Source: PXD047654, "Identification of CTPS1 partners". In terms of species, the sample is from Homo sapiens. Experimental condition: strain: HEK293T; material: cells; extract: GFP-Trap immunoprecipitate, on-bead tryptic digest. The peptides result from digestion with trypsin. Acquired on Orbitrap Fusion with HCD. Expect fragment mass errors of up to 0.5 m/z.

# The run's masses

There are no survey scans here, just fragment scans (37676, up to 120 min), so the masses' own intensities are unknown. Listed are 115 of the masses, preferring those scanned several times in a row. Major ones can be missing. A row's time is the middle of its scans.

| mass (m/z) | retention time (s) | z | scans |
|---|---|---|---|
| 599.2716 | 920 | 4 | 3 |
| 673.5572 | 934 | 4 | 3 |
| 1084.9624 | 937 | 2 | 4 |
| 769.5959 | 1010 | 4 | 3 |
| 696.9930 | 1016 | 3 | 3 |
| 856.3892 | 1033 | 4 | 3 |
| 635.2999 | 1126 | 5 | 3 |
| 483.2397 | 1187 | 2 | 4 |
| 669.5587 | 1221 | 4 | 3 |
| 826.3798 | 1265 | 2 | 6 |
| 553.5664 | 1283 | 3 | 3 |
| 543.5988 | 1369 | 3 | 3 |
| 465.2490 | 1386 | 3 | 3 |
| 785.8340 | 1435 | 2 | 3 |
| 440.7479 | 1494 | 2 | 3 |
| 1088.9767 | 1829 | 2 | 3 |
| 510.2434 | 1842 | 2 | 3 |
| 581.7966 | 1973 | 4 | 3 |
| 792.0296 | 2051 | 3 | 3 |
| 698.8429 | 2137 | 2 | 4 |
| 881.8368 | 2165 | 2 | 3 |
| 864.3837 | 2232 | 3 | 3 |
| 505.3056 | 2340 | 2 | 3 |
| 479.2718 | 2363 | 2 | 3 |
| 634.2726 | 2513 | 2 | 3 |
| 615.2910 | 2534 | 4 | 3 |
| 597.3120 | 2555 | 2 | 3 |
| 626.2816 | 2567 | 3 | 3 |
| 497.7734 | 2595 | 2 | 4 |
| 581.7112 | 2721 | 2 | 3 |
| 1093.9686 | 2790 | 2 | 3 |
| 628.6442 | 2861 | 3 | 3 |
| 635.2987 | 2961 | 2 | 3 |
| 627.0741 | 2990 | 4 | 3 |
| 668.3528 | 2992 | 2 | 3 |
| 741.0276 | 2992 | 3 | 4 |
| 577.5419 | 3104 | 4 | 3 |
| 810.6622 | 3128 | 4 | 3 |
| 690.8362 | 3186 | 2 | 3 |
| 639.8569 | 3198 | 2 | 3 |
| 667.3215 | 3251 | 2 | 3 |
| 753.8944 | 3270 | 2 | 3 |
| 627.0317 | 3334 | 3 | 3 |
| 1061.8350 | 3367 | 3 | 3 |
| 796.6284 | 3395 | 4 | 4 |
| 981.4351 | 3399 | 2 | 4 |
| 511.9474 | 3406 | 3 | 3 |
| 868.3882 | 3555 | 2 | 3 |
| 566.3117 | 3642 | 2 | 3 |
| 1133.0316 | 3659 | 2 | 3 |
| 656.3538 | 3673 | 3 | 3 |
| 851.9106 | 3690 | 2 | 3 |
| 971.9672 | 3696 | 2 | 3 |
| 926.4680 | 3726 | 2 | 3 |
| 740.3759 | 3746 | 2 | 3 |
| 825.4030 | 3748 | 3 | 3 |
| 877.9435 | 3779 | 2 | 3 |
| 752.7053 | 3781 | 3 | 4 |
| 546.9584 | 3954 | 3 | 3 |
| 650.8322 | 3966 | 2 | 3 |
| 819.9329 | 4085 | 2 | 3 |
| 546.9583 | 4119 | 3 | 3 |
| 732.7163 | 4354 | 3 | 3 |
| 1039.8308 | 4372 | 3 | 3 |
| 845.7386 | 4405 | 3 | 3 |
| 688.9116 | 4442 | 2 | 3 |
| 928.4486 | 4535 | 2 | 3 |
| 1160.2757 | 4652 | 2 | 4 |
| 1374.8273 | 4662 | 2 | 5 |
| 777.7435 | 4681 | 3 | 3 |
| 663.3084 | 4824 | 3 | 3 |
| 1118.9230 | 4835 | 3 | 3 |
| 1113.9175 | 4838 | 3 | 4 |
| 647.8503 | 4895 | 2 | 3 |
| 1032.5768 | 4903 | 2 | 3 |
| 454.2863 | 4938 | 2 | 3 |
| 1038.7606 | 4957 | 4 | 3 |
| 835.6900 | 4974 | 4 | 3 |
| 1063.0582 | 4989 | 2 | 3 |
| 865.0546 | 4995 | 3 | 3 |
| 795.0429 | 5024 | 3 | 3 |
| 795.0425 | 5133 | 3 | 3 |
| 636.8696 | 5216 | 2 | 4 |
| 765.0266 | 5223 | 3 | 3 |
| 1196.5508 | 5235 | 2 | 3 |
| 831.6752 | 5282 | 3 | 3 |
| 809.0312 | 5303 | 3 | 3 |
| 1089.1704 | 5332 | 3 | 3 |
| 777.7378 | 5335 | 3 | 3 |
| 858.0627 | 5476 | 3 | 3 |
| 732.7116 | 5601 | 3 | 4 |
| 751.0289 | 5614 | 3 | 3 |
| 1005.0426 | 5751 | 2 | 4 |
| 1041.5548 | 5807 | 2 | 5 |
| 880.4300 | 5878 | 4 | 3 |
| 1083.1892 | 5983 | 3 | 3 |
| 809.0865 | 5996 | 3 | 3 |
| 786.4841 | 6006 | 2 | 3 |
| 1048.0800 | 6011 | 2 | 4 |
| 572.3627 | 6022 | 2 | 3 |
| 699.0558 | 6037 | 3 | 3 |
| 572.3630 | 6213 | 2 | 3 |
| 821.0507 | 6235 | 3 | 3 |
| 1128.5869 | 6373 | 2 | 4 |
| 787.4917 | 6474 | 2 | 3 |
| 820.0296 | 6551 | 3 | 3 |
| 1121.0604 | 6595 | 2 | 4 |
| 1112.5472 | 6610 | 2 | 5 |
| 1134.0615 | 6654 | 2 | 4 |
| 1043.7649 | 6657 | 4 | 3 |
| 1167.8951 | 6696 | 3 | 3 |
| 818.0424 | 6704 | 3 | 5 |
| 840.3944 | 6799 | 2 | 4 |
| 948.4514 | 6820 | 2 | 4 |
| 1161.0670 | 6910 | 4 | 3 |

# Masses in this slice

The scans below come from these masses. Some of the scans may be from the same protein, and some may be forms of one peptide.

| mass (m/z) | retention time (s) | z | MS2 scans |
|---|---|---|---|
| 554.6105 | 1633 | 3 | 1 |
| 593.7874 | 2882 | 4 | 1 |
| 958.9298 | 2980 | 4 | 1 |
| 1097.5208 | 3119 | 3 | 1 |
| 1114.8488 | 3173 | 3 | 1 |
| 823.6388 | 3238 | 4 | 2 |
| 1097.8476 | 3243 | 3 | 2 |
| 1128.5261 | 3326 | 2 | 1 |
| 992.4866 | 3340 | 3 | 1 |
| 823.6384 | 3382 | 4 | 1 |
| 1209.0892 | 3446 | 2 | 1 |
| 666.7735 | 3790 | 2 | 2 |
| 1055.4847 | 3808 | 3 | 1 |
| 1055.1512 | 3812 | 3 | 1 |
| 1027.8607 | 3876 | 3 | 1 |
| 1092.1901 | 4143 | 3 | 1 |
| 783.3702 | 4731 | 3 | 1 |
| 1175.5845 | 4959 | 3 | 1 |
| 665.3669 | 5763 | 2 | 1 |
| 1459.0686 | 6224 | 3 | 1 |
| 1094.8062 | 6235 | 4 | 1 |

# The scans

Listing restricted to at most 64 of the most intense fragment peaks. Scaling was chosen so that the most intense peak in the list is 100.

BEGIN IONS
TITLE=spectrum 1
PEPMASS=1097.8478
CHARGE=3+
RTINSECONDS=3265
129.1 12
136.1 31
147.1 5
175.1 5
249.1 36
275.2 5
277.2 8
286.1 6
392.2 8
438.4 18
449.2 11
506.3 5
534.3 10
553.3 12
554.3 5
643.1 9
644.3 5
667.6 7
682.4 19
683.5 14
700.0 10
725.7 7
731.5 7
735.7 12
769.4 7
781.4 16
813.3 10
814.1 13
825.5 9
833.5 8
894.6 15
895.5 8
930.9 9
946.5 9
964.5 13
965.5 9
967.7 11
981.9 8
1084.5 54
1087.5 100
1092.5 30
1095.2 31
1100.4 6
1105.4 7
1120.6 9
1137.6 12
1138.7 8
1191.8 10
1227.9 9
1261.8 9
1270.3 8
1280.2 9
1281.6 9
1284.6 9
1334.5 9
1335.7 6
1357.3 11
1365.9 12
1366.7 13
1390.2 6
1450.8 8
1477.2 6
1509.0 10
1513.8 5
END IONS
Marked peaks: {"136.1": "immonium Y", "147.1": "y1", "249.1": "a2", "275.2": "y2", "277.2": "b2", "392.2": "b3", "438.4": "y3", "449.2": "b4", "534.3": "a5", "553.3": "y4", "554.3": "y4 M+1", "643.1": "y10^2+", "682.4": "y5", "725.7": "b13^2+", "781.4": "y6", "814.1": "y13^2+", "833.5": "b15^2+", "894.6": "y7", "895.5": "y7 M+1", "967.7": "y25^3+", "1120.6": "b10 or y9-NH3", "1137.6": "y9", "1138.7": "y9 M+1", "1284.6": "y10", "1335.7": "b12", "1365.9": "y23^2+", "1450.8": "y25^2+", "1513.8": "y12"}
First choice: YLDGLTAERTSQNSELNN[Deamidated]M[Oxidation]QDLVEDYKK (uncertain, 40%) or YLDGLTAERTSQNSELN[Deamidated]NM[Oxidation]QDLVEDYKK (outside chance, 25%) or YLDGLTAERTSQN[Deamidated]SELNNM[Oxidation]QDLVEDYKK (outside chance, 20%) or YLDGLTAERTSQNSELNNM[Oxidation]Q[Deamidated]DLVEDYKK (outside chance, 5%)
From: Keratin, type II cytoskeletal 2 epidermal (KRT2, P35908) (or a close relative), a common contaminant

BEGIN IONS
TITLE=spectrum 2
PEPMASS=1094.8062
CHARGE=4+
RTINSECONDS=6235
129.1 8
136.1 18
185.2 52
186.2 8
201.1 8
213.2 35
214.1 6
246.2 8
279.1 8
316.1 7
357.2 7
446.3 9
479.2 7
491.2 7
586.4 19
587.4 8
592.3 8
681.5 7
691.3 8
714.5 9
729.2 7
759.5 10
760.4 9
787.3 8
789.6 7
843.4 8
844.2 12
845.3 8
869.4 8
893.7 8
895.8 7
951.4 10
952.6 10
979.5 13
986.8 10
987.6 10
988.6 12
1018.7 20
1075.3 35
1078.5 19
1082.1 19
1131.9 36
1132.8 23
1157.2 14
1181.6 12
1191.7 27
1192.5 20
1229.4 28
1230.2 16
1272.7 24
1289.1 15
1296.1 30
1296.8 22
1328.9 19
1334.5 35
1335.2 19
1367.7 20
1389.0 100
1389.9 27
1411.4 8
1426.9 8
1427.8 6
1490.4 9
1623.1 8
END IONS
Marked peaks: {"129.1": "y1-H2O", "136.1": "immonium Y", "185.2": "a2", "213.2": "b2", "246.2": "y2", "357.2": "y3-H2O", "446.3": "y4", "491.2": "b4", "691.3": "b6", "759.5": "y7", "844.2": "y15^2+", "951.4": "b17^2+", "1018.7": "y18^2+", "1075.3": "y19^2+", "1082.1": "y29^3+", "1131.9": "y20^2+", "1181.6": "y21^2+", "1191.7": "y32^3+", "1289.1": "y23^2+", "1296.1": "y35^3+", "1334.5": "b36^3+"}
First choice: VLYDAEISQIHQSVTDTNVILSM[Oxidation]DNSRNLDLDSIIAEVK selected as M+1 (favoured, 70%) or VLYDAEISQIHQSVTDTNVILSM[Oxidation]DNSRN[Deamidated]LDLDSIIAEVK (outside chance, 15%) or VLYDAEISQIHQSVTDTNVILSM[Oxidation]DN[Deamidated]SRNLDLDSIIAEVK (outside chance, 10%)
From: Keratin, type II cytoskeletal 2 epidermal (KRT2, P35908) (or a close relative), a common contaminant

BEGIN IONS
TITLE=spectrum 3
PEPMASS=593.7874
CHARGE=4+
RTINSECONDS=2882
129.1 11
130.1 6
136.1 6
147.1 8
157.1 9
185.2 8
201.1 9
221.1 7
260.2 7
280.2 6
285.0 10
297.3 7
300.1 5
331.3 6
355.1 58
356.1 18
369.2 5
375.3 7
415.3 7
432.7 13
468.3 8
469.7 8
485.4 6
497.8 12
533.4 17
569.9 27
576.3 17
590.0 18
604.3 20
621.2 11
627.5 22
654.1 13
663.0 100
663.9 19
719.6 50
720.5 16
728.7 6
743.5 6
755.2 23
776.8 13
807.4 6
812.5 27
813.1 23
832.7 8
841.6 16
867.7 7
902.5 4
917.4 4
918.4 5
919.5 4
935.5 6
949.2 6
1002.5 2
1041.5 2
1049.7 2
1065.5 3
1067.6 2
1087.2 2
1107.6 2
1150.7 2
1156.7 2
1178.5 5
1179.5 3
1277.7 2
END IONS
Marked peaks: {"129.1": "y1-H2O", "147.1": "y1", "260.2": "y2", "280.2": "b2", "331.3": "y3", "375.3": "b6^2+", "432.7": "b7^2+", "468.3": "y4", "469.7": "y8^2+", "569.9": "y10^2+", "604.3": "b5-NH3", "621.2": "b5", "627.5": "y11^2+", "663.0": "y12^2+", "719.6": "y13^2+", "755.2": "y14^2+", "812.5": "y15^2+", "918.4": "b8-NH3", "935.5": "b8", "1067.6": "y9"}
First choice: QC[Trioxidation]KNVQDAIADAEQRGEHALK (probable, 85%)
From: Keratin, type II cytoskeletal 2 epidermal (KRT2, P35908) (or a close relative), a common contaminant

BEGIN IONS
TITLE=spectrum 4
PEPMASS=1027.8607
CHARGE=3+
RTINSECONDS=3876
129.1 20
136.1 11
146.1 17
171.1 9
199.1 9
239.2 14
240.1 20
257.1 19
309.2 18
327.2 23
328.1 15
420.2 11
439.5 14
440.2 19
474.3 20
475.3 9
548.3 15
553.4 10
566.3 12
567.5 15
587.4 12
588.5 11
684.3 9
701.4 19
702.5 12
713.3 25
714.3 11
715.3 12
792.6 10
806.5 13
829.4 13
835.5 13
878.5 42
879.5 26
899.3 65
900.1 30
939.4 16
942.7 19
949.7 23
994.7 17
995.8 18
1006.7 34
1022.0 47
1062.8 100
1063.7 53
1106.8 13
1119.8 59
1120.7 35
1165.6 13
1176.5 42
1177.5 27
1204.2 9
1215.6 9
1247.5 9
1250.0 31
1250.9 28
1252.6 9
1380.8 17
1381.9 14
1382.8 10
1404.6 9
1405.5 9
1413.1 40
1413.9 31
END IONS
Marked peaks: {"129.1": "y1-H2O or b2^2+", "136.1": "immonium Y", "239.2": "b2-H2O", "240.1": "b2-NH3", "257.1": "b2", "440.2": "y3", "553.4": "y9^2+", "566.3": "b5-NH3", "567.5": "y15^3+", "713.3": "b6-NH3", "714.3": "b6-NH3 M+1", "792.6": "b14-H2O^2+", "878.5": "y7", "899.3": "y16^2+", "939.4": "b8-H2O", "949.7": "y17^2+", "1062.8": "y19^2+", "1119.8": "y20^2+", "1165.6": "b10-H2O", "1176.5": "y10", "1177.5": "y10 M+1", "1250.0": "y22^2+", "1380.8": "y12", "1381.9": "y12 M+1", "1413.1": "y25^2+"}
First choice: QQPTQFINPETPGYVGFANLPNQVHRK selected as M+1 (favoured, 65%) or QQPTQFINPETPGYVGFAN[Deamidated]LPNQVHRK (outside chance, 10%) or QQPTQ[Deamidated]FINPETPGYVGFANLPNQVHRK (outside chance, 5%)
From: Septin-2 (SEPTIN2, Q15019)

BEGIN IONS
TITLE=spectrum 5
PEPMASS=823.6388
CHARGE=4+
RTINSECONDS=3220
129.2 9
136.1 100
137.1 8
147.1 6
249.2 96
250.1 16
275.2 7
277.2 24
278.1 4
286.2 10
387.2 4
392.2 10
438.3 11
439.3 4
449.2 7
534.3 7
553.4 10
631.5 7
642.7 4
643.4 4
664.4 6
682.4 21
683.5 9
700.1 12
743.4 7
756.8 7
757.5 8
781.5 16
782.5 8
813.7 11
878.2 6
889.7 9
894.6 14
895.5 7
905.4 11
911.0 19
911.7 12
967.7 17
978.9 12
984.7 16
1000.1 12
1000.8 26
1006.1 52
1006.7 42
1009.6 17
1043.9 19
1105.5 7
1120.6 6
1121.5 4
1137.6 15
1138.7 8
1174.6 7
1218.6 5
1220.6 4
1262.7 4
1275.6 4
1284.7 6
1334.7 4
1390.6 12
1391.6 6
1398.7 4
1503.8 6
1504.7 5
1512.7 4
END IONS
Marked peaks: {"129.2": "y1-H2O", "136.1": "immonium Y", "147.1": "y1", "249.2": "a2", "275.2": "y2", "277.2": "b2", "392.2": "b3", "438.3": "y3", "439.3": "y3 M+1", "449.2": "b4", "534.3": "a5", "553.4": "y4", "664.4": "y5-H2O", "682.4": "y5", "683.5": "y5 M+1", "700.1": "y11^2+", "781.5": "y6", "782.5": "y6 M+1", "813.7": "y13^2+", "878.2": "y14^2+", "894.6": "y7", "895.5": "y7 M+1", "911.0": "y23^3+", "967.7": "y25^3+", "978.9": "y16^2+", "1006.1": "y26^3+", "1009.6": "y8", "1137.6": "y9", "1138.7": "y9 M+1", "1284.7": "y10", "1398.7": "y11", "1512.7": "y12"}
First choice: YLDGLTAERTSQN[Deamidated]SELNNM[Oxidation]QDLVEDYKK (outside chance, 35%) or YLDGLTAER[Deamidated]TSQNSELNNM[Oxidation]QDLVEDYKK (outside chance, 25%) or YLDGLTAERTSQNSELN[Deamidated]NM[Oxidation]QDLVEDYKK (outside chance, 15%) or YLDGLTAERTSQ[Deamidated]NSELNNM[Oxidation]QDLVEDYKK (outside chance, 10%)
From: Keratin, type II cytoskeletal 2 epidermal (KRT2, P35908) (or a close relative), a common contaminant

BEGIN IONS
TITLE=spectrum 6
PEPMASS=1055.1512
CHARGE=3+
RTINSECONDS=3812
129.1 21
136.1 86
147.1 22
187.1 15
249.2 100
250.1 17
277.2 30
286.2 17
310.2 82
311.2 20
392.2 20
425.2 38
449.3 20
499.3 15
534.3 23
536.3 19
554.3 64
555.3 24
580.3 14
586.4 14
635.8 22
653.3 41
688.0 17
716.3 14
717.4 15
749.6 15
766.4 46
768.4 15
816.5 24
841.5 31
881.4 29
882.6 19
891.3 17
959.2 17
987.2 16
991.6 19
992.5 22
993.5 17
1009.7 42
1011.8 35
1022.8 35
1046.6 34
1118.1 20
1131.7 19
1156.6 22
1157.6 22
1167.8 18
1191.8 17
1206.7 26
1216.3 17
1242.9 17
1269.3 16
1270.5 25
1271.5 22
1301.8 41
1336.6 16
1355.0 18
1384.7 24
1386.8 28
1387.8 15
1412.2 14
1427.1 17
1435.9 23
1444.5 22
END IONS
Marked peaks: {"129.1": "y1-H2O", "136.1": "immonium Y", "147.1": "y1", "249.2": "a2", "277.2": "b2", "310.2": "y2", "392.2": "b3", "425.2": "y3", "449.3": "b4", "534.3": "a5", "536.3": "y4-H2O", "554.3": "y4", "555.3": "y4 M+1", "635.8": "y10^2+", "653.3": "y5", "749.6": "y12^2+", "766.4": "y6", "881.4": "y7", "882.6": "y7 M+1", "991.6": "a9 or y8-H2O", "992.5": "y8-NH3", "993.5": "y8-NH3 M+1", "1009.7": "y8", "1022.8": "y17^2+", "1156.6": "y9", "1206.7": "y20-H2O^2+", "1270.5": "y10", "1271.5": "y10 M+1", "1301.8": "y22^2+", "1336.6": "b12", "1384.7": "y11", "1386.8": "y24^2+", "1444.5": "y25^2+"}
First choice: YLDGLTAERTSQ[Deamidated]NSELNNM[Oxidation]QDLVEDYK (favoured, 65%) or YLDGLTAERTSQN[Deamidated]SELNNM[Oxidation]QDLVEDYK (outside chance, 15%) or YLDGLTAER[Deamidated]TSQNSELNNM[Oxidation]QDLVEDYK (outside chance, 10%)
From: Keratin, type II cytoskeletal 2 epidermal (KRT2, P35908) (or a close relative), a common contaminant

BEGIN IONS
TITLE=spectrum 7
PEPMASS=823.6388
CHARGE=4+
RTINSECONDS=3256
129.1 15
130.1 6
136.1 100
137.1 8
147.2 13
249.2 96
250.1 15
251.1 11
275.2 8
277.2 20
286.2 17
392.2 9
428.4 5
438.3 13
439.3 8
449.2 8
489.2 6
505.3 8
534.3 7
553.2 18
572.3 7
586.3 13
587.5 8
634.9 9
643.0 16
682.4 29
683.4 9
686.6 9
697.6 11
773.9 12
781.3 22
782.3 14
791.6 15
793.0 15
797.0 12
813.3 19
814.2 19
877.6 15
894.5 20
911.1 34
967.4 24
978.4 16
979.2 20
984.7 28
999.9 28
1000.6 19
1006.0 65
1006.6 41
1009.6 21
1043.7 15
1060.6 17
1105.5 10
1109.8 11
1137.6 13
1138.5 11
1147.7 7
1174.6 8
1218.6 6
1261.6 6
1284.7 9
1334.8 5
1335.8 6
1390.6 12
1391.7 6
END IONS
Marked peaks: {"129.1": "y1-H2O", "136.1": "immonium Y", "147.2": "y1", "249.2": "a2", "275.2": "y2", "277.2": "b2", "392.2": "b3", "438.3": "y3", "449.2": "b4", "505.3": "y8^2+", "534.3": "a5", "553.2": "y4", "643.0": "y10^2+", "682.4": "y5", "683.4": "y5 M+1", "781.3": "y6", "782.3": "y6 M+1", "894.5": "y7", "911.1": "y23^3+", "979.2": "y16^2+", "1006.0": "y26^3+", "1009.6": "y8", "1137.6": "y9", "1138.5": "y9 M+1", "1284.7": "y10", "1335.8": "b12"}
First choice: YLDGLTAERTSQN[Deamidated]SELNNM[Oxidation]QDLVEDYKK (outside chance, 25%) or YLDGLTAERTSQ[Deamidated]NSELNNM[Oxidation]QDLVEDYKK (outside chance, 20%) or YLDGLTAER[Deamidated]TSQNSELNNM[Oxidation]QDLVEDYKK (outside chance, 15%) or YLDGLTAERTSQNSELNN[Deamidated]M[Oxidation]QDLVEDYKK (outside chance, 15%)
From: Keratin, type II cytoskeletal 2 epidermal (KRT2, P35908) (or a close relative), a common contaminant, if the peptide is right

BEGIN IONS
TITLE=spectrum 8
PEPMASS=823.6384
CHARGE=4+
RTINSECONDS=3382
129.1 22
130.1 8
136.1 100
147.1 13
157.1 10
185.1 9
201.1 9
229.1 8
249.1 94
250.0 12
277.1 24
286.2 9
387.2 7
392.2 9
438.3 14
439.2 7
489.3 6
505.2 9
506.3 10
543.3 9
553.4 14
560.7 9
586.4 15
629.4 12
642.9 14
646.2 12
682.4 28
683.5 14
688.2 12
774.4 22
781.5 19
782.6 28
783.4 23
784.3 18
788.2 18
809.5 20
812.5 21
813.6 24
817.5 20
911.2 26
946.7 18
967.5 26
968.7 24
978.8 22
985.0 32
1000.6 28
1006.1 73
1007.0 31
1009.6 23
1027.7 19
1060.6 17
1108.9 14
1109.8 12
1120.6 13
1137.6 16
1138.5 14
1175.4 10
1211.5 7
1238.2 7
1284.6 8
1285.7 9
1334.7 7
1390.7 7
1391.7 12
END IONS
Marked peaks: {"129.1": "y1-H2O", "136.1": "immonium Y", "147.1": "y1", "249.1": "a2", "277.1": "b2", "392.2": "b3", "438.3": "y3", "553.4": "y4", "642.9": "y10^2+", "682.4": "y5", "683.5": "y5 M+1", "781.5": "y6", "1006.1": "y26^3+", "1009.6": "y8", "1120.6": "b10", "1137.6": "y9", "1138.5": "y9 M+1", "1284.6": "y10"}
First choice: YLDGLTAERTSQNSELNN[Deamidated]M[Oxidation]QDLVEDYKK (outside chance, 30%) or YLDGLTAERTSQNSELNNM[Oxidation]Q[Deamidated]DLVEDYKK (outside chance, 20%) or YLDGLTAERTSQN[Deamidated]SELNNM[Oxidation]QDLVEDYKK (outside chance, 15%) or YLDGLTAERTSQNSELN[Deamidated]NM[Oxidation]QDLVEDYKK (outside chance, 10%)
From: Keratin, type II cytoskeletal 2 epidermal (KRT2, P35908) (or a close relative), a common contaminant, if the peptide is right

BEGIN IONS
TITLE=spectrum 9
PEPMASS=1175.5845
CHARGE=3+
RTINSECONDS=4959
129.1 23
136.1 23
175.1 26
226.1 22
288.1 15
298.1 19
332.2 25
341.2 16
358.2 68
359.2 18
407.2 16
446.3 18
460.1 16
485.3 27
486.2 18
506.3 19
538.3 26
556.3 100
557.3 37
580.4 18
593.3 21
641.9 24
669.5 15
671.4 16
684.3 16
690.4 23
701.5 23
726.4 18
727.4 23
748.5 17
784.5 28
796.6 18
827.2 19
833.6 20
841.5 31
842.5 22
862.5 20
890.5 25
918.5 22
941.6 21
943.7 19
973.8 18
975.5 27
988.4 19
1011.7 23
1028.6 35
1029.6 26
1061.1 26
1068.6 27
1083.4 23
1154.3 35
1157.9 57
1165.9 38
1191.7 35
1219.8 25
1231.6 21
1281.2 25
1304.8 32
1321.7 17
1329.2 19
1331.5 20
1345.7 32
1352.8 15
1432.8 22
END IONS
Marked peaks: {"129.1": "y1-H2O", "136.1": "immonium Y", "226.1": "b3-H2O", "341.2": "y3-NH3", "358.2": "y3", "359.2": "y3 M+1", "407.2": "b4", "506.3": "b5", "538.3": "y5-H2O or b11^2+", "556.3": "y5", "557.3": "y5 M+1", "593.3": "b6", "669.5": "y6", "690.4": "b7", "726.4": "y7", "862.5": "a9", "890.5": "b9", "941.6": "y9", "1028.6": "y10", "1029.6": "y10 M+1", "1191.7": "y11", "1231.6": "b13-H2O", "1304.8": "y12", "1345.7": "b14-H2O", "1432.8": "y13"}
First choice: ATAYVSPTVQGSSNM[Oxidation]PLSNGLQLYSNTGIPTPNK selected as M+1 (probable, 85%)
From: SLAIN motif-containing protein 1 (SLAIN1, Q8ND83)

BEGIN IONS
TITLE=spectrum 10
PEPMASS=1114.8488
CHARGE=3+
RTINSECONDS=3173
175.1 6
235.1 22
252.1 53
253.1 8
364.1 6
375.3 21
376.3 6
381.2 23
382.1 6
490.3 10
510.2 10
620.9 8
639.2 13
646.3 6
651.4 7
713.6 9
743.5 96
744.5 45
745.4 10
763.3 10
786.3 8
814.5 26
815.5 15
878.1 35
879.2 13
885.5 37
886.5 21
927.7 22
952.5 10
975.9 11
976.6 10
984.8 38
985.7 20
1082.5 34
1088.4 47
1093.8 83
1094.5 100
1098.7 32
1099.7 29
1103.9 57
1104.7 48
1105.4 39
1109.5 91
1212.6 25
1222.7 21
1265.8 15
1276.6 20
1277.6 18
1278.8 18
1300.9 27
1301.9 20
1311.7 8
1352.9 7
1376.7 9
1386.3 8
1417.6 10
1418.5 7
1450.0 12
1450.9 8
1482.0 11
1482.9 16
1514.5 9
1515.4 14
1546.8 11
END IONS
Marked peaks: {"175.1": "y1", "235.1": "b2-NH3", "252.1": "b2", "364.1": "b3-NH3", "375.3": "y3", "376.3": "y3 M+1", "381.2": "b3", "382.1": "b3 M+1", "490.3": "y4", "510.2": "b4", "639.2": "b5", "646.3": "y6", "743.5": "y7", "744.5": "y7 M+1", "763.3": "b13^2+", "786.3": "b6", "814.5": "y8", "815.5": "y8 M+1", "878.1": "b16^2+", "885.5": "y9", "886.5": "y9 M+1", "927.7": "b17^2+", "984.8": "b18^2+", "1098.7": "b20^2+", "1222.7": "y24^2+ or b10-NH3", "1276.6": "y12", "1277.6": "y12 M+1", "1300.9": "b24^2+", "1352.9": "y26^2+", "1417.6": "y27^2+", "1482.0": "y28^2+"}
First choice: NHEEEM[Oxidation]LALRGQTGGDVNVEM[Oxidation]DAAPGVDLSR (secure, 99%)
From: Keratin, type I cytoskeletal 16 (KRT16, P08779) (or a close relative), a common contaminant

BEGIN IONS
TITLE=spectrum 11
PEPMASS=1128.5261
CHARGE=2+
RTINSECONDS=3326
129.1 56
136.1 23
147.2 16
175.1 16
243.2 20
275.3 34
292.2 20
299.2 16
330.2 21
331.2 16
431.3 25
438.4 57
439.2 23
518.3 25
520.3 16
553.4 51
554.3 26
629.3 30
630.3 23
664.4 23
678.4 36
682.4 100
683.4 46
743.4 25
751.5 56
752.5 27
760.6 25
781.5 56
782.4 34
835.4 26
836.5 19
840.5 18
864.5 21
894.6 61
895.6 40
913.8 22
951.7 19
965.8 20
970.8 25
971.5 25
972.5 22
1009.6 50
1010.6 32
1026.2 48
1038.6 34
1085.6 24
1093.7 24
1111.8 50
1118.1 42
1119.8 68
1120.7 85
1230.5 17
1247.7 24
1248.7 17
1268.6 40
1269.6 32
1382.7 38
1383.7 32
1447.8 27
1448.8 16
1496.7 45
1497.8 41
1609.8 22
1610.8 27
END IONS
Marked peaks: {"129.1": "y1-H2O", "136.1": "immonium Y", "147.2": "y1", "275.3": "y2", "299.2": "b3-H2O", "431.3": "b4", "438.4": "y3", "439.2": "y3 M+1", "518.3": "b5", "553.4": "y4", "629.3": "b6-H2O", "664.4": "y5-H2O", "682.4": "y5", "683.4": "y5 M+1", "743.4": "b7-NH3", "781.5": "y6", "782.4": "y6 M+1", "894.6": "y7", "895.6": "y7 M+1", "913.8": "y15^2+", "970.8": "y16^2+", "1009.6": "y8", "1010.6": "y8 M+1", "1119.8": "precursor-H2O^2+", "1247.7": "b11", "1248.7": "b11 M+1", "1268.6": "y10", "1269.6": "y10 M+1", "1382.7": "y11", "1383.7": "y11 M+1", "1496.7": "y12", "1497.8": "y12 M+1", "1609.8": "y13", "1610.8": "y13 M+1"}
First choice: TSQNSELNNMQDLVEDYKK (secure, 99%)
From: Keratin, type II cytoskeletal 2 epidermal (KRT2, P35908) (or a close relative), a common contaminant

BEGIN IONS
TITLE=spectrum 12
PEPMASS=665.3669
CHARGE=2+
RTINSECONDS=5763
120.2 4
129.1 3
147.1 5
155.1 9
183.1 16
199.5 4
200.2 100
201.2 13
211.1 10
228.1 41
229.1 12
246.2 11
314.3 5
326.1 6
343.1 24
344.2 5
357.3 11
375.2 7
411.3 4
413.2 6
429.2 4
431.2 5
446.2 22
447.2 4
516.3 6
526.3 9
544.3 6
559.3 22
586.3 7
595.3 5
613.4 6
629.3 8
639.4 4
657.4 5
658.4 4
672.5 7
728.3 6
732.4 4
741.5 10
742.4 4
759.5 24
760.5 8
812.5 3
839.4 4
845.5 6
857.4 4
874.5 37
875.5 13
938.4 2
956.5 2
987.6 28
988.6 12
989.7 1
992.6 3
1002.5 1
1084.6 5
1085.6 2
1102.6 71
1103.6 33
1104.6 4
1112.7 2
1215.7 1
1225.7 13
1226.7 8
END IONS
Marked peaks: {"129.1": "y1-H2O", "147.1": "y1", "200.2": "a2", "211.1": "b2-NH3", "228.1": "b2", "246.2": "y2", "326.1": "b3-NH3", "343.1": "b3", "357.3": "y3-H2O", "375.2": "y3", "446.2": "y4", "447.2": "y4 M+1", "559.3": "y5", "672.5": "y6", "741.5": "y7-H2O", "759.5": "y7", "760.5": "y7 M+1", "857.4": "y8-NH3", "874.5": "y8", "875.5": "y8 M+1", "938.4": "b9-NH3", "987.6": "y9", "988.6": "y9 M+1", "1102.6": "y10", "1103.6": "y10 M+1", "1215.7": "y11"}
First choice: NLDLDSIIAEVK (secure, 99%)
From: Keratin, type II cytoskeletal 2 epidermal (KRT2, P35908) (or a close relative), a common contaminant

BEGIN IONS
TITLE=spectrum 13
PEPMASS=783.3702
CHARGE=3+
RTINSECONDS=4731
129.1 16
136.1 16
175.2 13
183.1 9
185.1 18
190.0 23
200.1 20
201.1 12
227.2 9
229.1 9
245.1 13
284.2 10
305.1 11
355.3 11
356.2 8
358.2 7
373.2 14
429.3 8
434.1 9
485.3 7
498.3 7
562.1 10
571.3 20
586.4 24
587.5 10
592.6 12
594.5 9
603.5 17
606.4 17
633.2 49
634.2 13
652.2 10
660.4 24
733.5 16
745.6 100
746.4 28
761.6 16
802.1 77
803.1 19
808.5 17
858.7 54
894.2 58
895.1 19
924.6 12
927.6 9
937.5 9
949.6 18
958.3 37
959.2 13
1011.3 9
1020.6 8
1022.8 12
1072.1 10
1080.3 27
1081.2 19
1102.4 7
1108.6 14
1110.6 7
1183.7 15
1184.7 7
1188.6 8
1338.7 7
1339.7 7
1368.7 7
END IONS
Marked peaks: {"175.2": "y1", "190.0": "b1", "305.1": "b2", "434.1": "b3", "562.1": "b4", "594.5": "y10-H2O^2+", "603.5": "y10^2+", "606.4": "y4", "633.2": "b5", "634.2": "b5 M+1", "660.4": "y11^2+", "745.6": "y13^2+", "802.1": "y14^2+", "808.5": "y6", "858.7": "y15^2+", "894.2": "y16^2+", "958.3": "y17^2+", "1022.8": "y18^2+", "1080.3": "y19^2+", "1108.6": "y9", "1188.6": "y10-NH3"}
First choice: [Acetyl]-M[Oxidation]DEQALLGLNPNADSDFRQR (secure, 99%)
From: Exportin-T (XPOT, O43592)

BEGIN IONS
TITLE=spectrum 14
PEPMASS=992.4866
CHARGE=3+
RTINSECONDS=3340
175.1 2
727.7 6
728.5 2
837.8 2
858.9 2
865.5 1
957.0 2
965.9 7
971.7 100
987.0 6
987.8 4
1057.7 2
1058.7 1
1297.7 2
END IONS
Marked peaks: {"175.1": "y1", "727.7": "y12^2+", "971.7": "y16^2+", "1297.7": "y11"}
First choice: NTGEIRTM[Oxidation]NNFLDREQYGQYALAVR (uncertain, 60%)
From: Desmoglein-1 (DSG1, Q02413), a common contaminant, if the peptide is right

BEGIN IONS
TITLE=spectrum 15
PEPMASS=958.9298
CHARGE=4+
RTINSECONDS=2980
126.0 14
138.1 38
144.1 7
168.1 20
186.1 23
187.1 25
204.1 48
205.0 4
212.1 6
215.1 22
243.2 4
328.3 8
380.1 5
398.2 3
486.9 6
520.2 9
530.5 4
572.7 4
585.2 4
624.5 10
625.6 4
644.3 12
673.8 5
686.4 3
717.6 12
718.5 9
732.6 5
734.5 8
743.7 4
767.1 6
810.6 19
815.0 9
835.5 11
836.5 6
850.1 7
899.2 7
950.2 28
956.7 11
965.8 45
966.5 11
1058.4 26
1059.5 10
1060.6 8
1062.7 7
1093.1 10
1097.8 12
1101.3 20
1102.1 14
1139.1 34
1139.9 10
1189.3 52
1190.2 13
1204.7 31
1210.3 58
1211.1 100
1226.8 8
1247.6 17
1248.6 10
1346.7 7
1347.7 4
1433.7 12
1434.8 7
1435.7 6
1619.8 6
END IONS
Marked peaks: -
First choice: unassigned

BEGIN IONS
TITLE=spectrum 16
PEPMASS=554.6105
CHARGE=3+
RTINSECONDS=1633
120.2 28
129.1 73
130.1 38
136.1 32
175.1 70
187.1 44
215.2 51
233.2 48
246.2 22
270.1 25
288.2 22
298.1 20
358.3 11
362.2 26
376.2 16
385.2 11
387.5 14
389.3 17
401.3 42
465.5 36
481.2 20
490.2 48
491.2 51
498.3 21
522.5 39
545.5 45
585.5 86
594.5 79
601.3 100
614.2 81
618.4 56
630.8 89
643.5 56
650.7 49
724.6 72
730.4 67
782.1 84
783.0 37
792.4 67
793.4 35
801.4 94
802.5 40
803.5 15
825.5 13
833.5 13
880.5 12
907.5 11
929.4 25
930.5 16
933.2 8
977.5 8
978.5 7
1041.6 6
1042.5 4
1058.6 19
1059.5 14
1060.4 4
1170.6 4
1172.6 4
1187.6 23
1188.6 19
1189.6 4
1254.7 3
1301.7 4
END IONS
Marked peaks: {"120.2": "immonium F", "175.1": "y1", "187.1": "a2", "215.2": "b2", "362.2": "b3", "401.3": "y3", "465.5": "y8^2+", "498.3": "y4-NH3", "594.5": "y10^2+", "643.5": "y5", "650.7": "y11^2+", "724.6": "y12^2+", "730.4": "y6", "782.1": "y13^2+", "801.4": "y7", "802.5": "y7 M+1", "833.5": "a7", "929.4": "y8", "930.5": "y8 M+1", "1041.6": "y9-NH3", "1042.5": "y9-NH3 M+1", "1058.6": "y9", "1059.5": "y9 M+1", "1170.6": "y10-NH3", "1187.6": "y10", "1188.6": "y10 M+1"}
First choice: VDFIEEKASQNPER (secure, 99%)
From: Large ribosomal subunit protein mL39 (MRPL39, Q9NYK5)

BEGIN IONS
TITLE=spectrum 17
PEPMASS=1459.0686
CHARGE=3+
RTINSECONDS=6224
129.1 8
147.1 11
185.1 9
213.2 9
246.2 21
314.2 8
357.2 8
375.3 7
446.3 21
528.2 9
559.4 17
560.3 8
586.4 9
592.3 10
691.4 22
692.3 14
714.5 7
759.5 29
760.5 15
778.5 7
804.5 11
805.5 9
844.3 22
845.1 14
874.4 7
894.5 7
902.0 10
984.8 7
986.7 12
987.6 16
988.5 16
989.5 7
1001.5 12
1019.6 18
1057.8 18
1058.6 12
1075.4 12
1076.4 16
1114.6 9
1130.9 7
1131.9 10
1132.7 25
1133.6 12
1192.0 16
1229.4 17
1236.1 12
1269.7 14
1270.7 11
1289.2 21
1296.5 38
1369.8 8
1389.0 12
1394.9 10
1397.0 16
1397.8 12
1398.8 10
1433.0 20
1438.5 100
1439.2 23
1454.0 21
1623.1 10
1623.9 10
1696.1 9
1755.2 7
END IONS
Relative to scan 12, this peptide measures about 3045.46 Da heavier. The peaks in common include that scan's y1, y2, y3, y4, y5, y7, y8 and y9.
Marked peaks: {"129.1": "y1-H2O", "147.1": "y1", "185.1": "a2", "213.2": "b2", "246.2": "y2", "357.2": "y3-H2O", "375.3": "y3", "446.3": "y4", "559.4": "y5", "560.3": "y5 M+1", "691.4": "b6", "759.5": "y7", "760.5": "y7 M+1", "804.5": "b7", "874.4": "y8", "987.6": "y9", "1001.5": "b9-H2O", "1019.6": "b9", "1057.8": "b19^2+", "1075.4": "y19^2+", "1131.9": "y20^2+", "1132.7": "b10", "1133.6": "b10 M+1", "1269.7": "b11", "1270.7": "b11 M+1", "1397.0": "y25^2+"}
First choice: VLYDAEISQIHQSVTDTNVILSM[Oxidation]DNSRNLDLDSIIAEVK (secure, 99%)
From: Keratin, type II cytoskeletal 2 epidermal (KRT2, P35908) (or a close relative), a common contaminant

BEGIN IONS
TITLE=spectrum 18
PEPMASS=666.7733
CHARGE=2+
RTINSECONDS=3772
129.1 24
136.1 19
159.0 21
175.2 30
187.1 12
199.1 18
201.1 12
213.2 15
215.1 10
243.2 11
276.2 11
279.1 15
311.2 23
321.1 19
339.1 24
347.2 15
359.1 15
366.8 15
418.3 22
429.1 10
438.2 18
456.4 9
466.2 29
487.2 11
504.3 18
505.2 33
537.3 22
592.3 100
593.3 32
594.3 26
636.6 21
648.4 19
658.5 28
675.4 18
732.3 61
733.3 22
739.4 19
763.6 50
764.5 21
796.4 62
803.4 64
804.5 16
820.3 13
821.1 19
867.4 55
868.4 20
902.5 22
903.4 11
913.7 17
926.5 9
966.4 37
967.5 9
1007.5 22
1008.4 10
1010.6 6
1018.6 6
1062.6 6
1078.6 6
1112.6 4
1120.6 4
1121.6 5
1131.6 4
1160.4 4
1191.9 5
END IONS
Marked peaks: -
First choice: no confident match

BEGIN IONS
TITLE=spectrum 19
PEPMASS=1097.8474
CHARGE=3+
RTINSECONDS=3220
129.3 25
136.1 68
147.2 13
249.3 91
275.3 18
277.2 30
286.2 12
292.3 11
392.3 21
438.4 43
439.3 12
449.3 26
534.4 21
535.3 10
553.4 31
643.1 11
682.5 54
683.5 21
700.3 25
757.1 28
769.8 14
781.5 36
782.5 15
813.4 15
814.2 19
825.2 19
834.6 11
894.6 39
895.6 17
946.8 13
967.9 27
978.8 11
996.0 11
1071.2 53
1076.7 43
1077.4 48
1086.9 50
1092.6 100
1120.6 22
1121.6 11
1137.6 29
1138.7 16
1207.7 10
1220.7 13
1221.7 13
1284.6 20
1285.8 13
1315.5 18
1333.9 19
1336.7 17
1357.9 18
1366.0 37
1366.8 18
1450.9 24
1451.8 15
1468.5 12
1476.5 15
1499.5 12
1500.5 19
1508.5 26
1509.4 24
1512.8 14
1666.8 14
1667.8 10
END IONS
Compared with scan 11, the neutral mass is about 1035.48 Da heavier. Shared peaks include scan 11's y1, y2, y3, y4, y5, y6 and y7.
Marked peaks: {"136.1": "immonium Y", "147.2": "y1", "249.3": "a2", "275.3": "y2", "277.2": "b2", "392.3": "b3", "438.4": "y3", "439.3": "y3 M+1", "449.3": "b4", "534.4": "a5", "553.4": "y4", "643.1": "y10^2+", "682.5": "y5", "683.5": "y5 M+1", "757.1": "y12^2+", "769.8": "b14^2+", "781.5": "y6", "782.5": "y6 M+1", "813.4": "y13^2+", "825.2": "b15-H2O^2+", "894.6": "y7", "895.6": "y7 M+1", "967.9": "y25^3+", "978.8": "y16^2+", "1086.9": "y18^2+", "1120.6": "b10", "1121.6": "b10 M+1", "1207.7": "b11", "1284.6": "y10", "1285.8": "y10 M+1", "1315.5": "y22^2+", "1336.7": "b12", "1366.0": "y23^2+", "1450.9": "b13 or y25^2+", "1500.5": "b26-H2O^2+", "1508.5": "y26^2+", "1512.8": "y12", "1666.8": "b15", "1667.8": "b15 M+1"}
First choice: YLDGLTAERTSQ[Deamidated]NSELNNM[Oxidation]QDLVEDYKK (favoured, 65%) or YLDGLTAERTSQN[Deamidated]SELNNM[Oxidation]QDLVEDYKK (outside chance, 25%)
From: Keratin, type II cytoskeletal 2 epidermal (KRT2, P35908) (or a close relative), a common contaminant

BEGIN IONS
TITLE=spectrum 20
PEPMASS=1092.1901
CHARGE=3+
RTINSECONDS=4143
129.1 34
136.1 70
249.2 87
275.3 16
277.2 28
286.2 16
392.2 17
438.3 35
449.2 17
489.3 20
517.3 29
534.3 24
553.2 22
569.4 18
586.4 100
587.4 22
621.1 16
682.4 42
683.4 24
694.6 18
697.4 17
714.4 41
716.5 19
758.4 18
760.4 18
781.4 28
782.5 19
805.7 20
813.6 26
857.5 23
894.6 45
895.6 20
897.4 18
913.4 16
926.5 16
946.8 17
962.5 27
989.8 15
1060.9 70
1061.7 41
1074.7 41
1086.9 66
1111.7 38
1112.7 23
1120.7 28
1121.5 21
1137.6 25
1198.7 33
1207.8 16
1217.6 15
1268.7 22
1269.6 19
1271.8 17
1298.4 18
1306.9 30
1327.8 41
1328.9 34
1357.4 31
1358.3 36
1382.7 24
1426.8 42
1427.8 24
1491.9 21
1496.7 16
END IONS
Relative to scan 11, this peptide measures about 1018.51 Da heavier. The peaks in common include that scan's y4, y5, y6, y7, y10, y11, y12 and y15^2+.
Marked peaks: {"129.1": "y1-H2O", "136.1": "immonium Y", "249.2": "a2", "275.3": "y2", "277.2": "b2", "392.2": "b3", "438.3": "y3", "449.2": "b4", "534.3": "a5", "553.2": "y4", "569.4": "y9^2+", "682.4": "y5", "683.4": "y5 M+1", "716.5": "b7-H2O or b13-H2O^2+", "760.4": "b14-NH3^2+ or b14-H2O^2+", "781.4": "y6", "805.7": "y13^2+", "894.6": "y7", "895.6": "y7 M+1", "913.4": "y15^2+", "1120.7": "b10", "1121.5": "b10 M+1", "1137.6": "y9", "1207.8": "b11", "1268.7": "y10", "1269.6": "y10 M+1", "1306.9": "y22^2+", "1357.4": "y23^2+", "1382.7": "y11", "1491.9": "b26-H2O^2+", "1496.7": "y12"}
First choice: YLDGLTAERTSQNSELNNMQDLVEDYKK (secure, 99%)
From: Keratin, type II cytoskeletal 2 epidermal (KRT2, P35908) (or a close relative), a common contaminant

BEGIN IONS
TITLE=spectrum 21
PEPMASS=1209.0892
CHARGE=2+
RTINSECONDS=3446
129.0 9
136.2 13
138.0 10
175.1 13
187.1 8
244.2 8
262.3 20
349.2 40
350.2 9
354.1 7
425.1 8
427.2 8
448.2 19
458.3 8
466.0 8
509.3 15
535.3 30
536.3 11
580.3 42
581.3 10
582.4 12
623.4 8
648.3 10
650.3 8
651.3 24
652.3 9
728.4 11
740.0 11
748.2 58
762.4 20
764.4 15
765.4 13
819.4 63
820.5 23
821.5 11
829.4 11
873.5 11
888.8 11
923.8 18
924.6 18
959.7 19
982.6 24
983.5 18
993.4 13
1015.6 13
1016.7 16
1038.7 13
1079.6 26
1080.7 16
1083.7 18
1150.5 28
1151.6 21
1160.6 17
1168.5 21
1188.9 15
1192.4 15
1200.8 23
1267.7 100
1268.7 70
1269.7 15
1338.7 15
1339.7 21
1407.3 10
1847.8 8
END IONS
Marked peaks: {"136.2": "immonium Y", "175.1": "y1", "244.2": "y2-H2O", "262.3": "y2", "349.2": "y3", "350.2": "y3 M+1", "448.2": "y4", "535.3": "y5", "536.3": "y5 M+1", "648.3": "y6", "748.2": "y15^2+", "762.4": "y8", "819.4": "y9", "820.5": "y9 M+1", "959.7": "y20^2+", "982.6": "y10", "983.5": "y10 M+1", "1079.6": "b11", "1080.7": "b11 M+1", "1083.7": "y11", "1150.5": "b12", "1151.6": "b12 M+1", "1267.7": "y13", "1268.7": "y13 M+1", "1338.7": "y14"}
First choice: ISSVLAGGSC[Trioxidation]RAPSTYGGGLSVSSR (favoured, 70%)
From: Keratin, type I cytoskeletal 16 (KRT16, P08779) (or a close relative), a common contaminant, if the peptide is right

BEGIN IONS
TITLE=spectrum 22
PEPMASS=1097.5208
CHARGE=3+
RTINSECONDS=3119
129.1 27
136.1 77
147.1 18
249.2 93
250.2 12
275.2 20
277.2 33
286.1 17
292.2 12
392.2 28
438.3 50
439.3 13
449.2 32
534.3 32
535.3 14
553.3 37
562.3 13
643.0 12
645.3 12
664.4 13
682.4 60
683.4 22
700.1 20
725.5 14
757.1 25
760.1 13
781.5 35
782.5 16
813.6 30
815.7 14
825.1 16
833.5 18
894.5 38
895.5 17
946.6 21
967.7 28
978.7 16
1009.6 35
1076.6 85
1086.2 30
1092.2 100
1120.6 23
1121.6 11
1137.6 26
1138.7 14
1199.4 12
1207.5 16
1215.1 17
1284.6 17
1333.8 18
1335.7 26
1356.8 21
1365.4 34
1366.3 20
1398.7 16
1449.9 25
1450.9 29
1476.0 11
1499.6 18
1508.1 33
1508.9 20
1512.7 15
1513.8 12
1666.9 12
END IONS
Against scan 20, this peptide measures about 15.99 Da heavier. Recurring here: scan 20's b11, y2, y3, y4, y5, y6, y7 and y9. Shifted by that mass, divided by the ion's charge: that scan's y10 to 1284.6, y11 to 1398.7, y12 to 1512.7, y13^2+ to 813.6, y23^2+ to 1365.4.
Marked peaks: {"129.1": "y1-H2O", "136.1": "immonium Y", "147.1": "y1", "249.2": "a2", "275.2": "y2", "277.2": "b2", "392.2": "b3", "438.3": "y3", "439.3": "y3 M+1", "449.2": "b4", "534.3": "a5", "553.3": "y4", "562.3": "b5", "643.0": "y10^2+", "645.3": "b6-H2O", "664.4": "y5-H2O", "682.4": "y5", "683.4": "y5 M+1", "700.1": "y11^2+", "725.5": "b13^2+", "757.1": "y12^2+", "760.1": "b14-H2O^2+", "781.5": "y6", "782.5": "y6 M+1", "813.6": "y13^2+", "833.5": "b15^2+", "894.5": "y7", "895.5": "y7 M+1", "978.7": "y16^2+", "1009.6": "y8", "1086.2": "y18^2+", "1120.6": "b10", "1121.6": "b10 M+1", "1137.6": "y9", "1138.7": "y9 M+1", "1199.4": "b21^2+", "1207.5": "b11", "1215.1": "y20^2+", "1284.6": "y10", "1335.7": "b12", "1365.4": "y23^2+", "1398.7": "y11", "1449.9": "b13", "1508.1": "y26^2+", "1512.7": "y12", "1513.8": "y12 M+1"}
First choice: YLDGLTAERTSQNSELNNM[Oxidation]QDLVEDYKK (secure, 99%)
From: Keratin, type II cytoskeletal 2 epidermal (KRT2, P35908) (or a close relative), a common contaminant

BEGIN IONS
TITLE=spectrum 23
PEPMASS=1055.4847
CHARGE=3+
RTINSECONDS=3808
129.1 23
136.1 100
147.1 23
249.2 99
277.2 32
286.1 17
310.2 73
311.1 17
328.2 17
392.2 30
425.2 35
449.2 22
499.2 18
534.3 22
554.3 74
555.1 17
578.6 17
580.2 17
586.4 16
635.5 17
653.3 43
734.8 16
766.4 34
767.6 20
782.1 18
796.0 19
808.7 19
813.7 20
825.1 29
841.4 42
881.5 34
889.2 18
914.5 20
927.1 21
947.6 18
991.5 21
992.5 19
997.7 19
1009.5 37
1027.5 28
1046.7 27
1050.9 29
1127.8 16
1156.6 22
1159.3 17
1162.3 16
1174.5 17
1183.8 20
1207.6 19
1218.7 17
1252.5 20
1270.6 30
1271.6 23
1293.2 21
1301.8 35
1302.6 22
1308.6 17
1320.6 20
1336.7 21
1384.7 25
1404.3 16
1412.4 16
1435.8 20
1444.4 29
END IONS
Marked peaks: {"129.1": "y1-H2O", "136.1": "immonium Y", "147.1": "y1", "249.2": "a2", "277.2": "b2", "310.2": "y2", "392.2": "b3", "425.2": "y3", "449.2": "b4", "534.3": "a5", "554.3": "y4", "555.1": "y4 M+1", "653.3": "y5", "766.4": "y6", "767.6": "y6 M+1", "825.1": "b15-H2O^2+", "881.5": "y7", "914.5": "y15^2+", "947.6": "b17^2+", "991.5": "y8-H2O or a9", "1009.5": "y8", "1156.6": "y9", "1207.6": "b11", "1252.5": "y10-H2O", "1270.6": "y10", "1271.6": "y10 M+1", "1301.8": "y22^2+", "1308.6": "a12", "1336.7": "b12", "1384.7": "y11", "1444.4": "y25^2+"}
First choice: YLDGLTAERTSQ[Deamidated]NSELNNM[Oxidation]QDLVEDYK selected as M+1 (uncertain, 60%) or YLDGLTAERTSQN[Deamidated]SELNNM[Oxidation]QDLVEDYK selected as M+1 (outside chance, 25%)
From: Keratin, type II cytoskeletal 2 epidermal (KRT2, P35908) (or a close relative), a common contaminant

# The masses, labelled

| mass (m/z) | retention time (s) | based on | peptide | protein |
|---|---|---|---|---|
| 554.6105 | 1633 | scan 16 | VDFIEEKASQNPER | MRPL39 |
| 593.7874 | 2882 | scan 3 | QC[Trioxidation]KNVQDAIADAEQRGEHALK | KRT2 (or a close relative), a contaminant |
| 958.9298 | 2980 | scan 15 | no label | - |
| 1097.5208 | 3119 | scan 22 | YLDGLTAERTSQNSELNNM[Oxidation]QDLVEDYKK | KRT2 (or a close relative), a contaminant |
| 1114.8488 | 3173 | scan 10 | NHEEEM[Oxidation]LALRGQTGGDVNVEM[Oxidation]DAAPGVDLSR | KRT16 (or a close relative), a contaminant |
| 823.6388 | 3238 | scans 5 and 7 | YLDGLTAERTSQN[Deamidated]SELNNM[Oxidation]QDLVEDYKK (site uncertain) | KRT2 (or a close relative), a contaminant |
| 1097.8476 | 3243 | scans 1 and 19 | YLDGLTAERTSQ[Deamidated]NSELNNM[Oxidation]QDLVEDYKK (site uncertain) | KRT2 (or a close relative), a contaminant |
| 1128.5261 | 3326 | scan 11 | TSQNSELNNMQDLVEDYKK | KRT2 (or a close relative), a contaminant |
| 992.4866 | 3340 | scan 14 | NTGEIRTM[Oxidation]NNFLDREQYGQYALAVR (uncertain) | DSG1, a contaminant, if the peptide is right |
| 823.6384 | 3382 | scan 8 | YLDGLTAERTSQNSELNN[Deamidated]M[Oxidation]QDLVEDYKK (only a guess) | KRT2 (or a close relative), a contaminant, if the peptide is right |
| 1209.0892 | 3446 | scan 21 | ISSVLAGGSC[Trioxidation]RAPSTYGGGLSVSSR (uncertain) | KRT16 (or a close relative), a contaminant, if the peptide is right |
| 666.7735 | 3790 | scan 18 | no label | - |
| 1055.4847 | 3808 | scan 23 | YLDGLTAERTSQ[Deamidated]NSELNNM[Oxidation]QDLVEDYK selected as M+1 (uncertain) | KRT2 (or a close relative), a contaminant |
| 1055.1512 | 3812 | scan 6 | YLDGLTAERTSQ[Deamidated]NSELNNM[Oxidation]QDLVEDYK (site uncertain) | KRT2 (or a close relative), a contaminant |
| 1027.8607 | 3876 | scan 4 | QQPTQFINPETPGYVGFANLPNQVHRK selected as M+1 (modification uncertain) | SEPTIN2 |
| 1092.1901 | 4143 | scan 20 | YLDGLTAERTSQNSELNNMQDLVEDYKK | KRT2 (or a close relative), a contaminant |
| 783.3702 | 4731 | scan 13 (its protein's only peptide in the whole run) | [Acetyl]-M[Oxidation]DEQALLGLNPNADSDFRQR | XPOT (rests on one peptide) |
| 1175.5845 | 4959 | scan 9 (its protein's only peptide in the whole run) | ATAYVSPTVQGSSNM[Oxidation]PLSNGLQLYSNTGIPTPNK selected as M+1 | SLAIN1 (rests on one peptide) |
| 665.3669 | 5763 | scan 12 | NLDLDSIIAEVK | KRT2 (or a close relative), a contaminant |
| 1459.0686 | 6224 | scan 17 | VLYDAEISQIHQSVTDTNVILSM[Oxidation]DNSRNLDLDSIIAEVK | KRT2 (or a close relative), a contaminant |
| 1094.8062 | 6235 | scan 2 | VLYDAEISQIHQSVTDTNVILSM[Oxidation]DNSRNLDLDSIIAEVK selected as M+1 (uncertain) | KRT2 (or a close relative), a contaminant |

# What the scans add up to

- Scans 1, 2, 3, 5, 6, 11, 12, 17, 19, 20, 22 and 23: 6 peptides of Keratin, type II cytoskeletal 2 epidermal (KRT2, P35908), a common contaminant. These scans cover residues 239-266, 315-353 and 416-436 of its 639 residues. 1 of the peptides could also come from a close relative. Scans 7 and 8 may belong here too.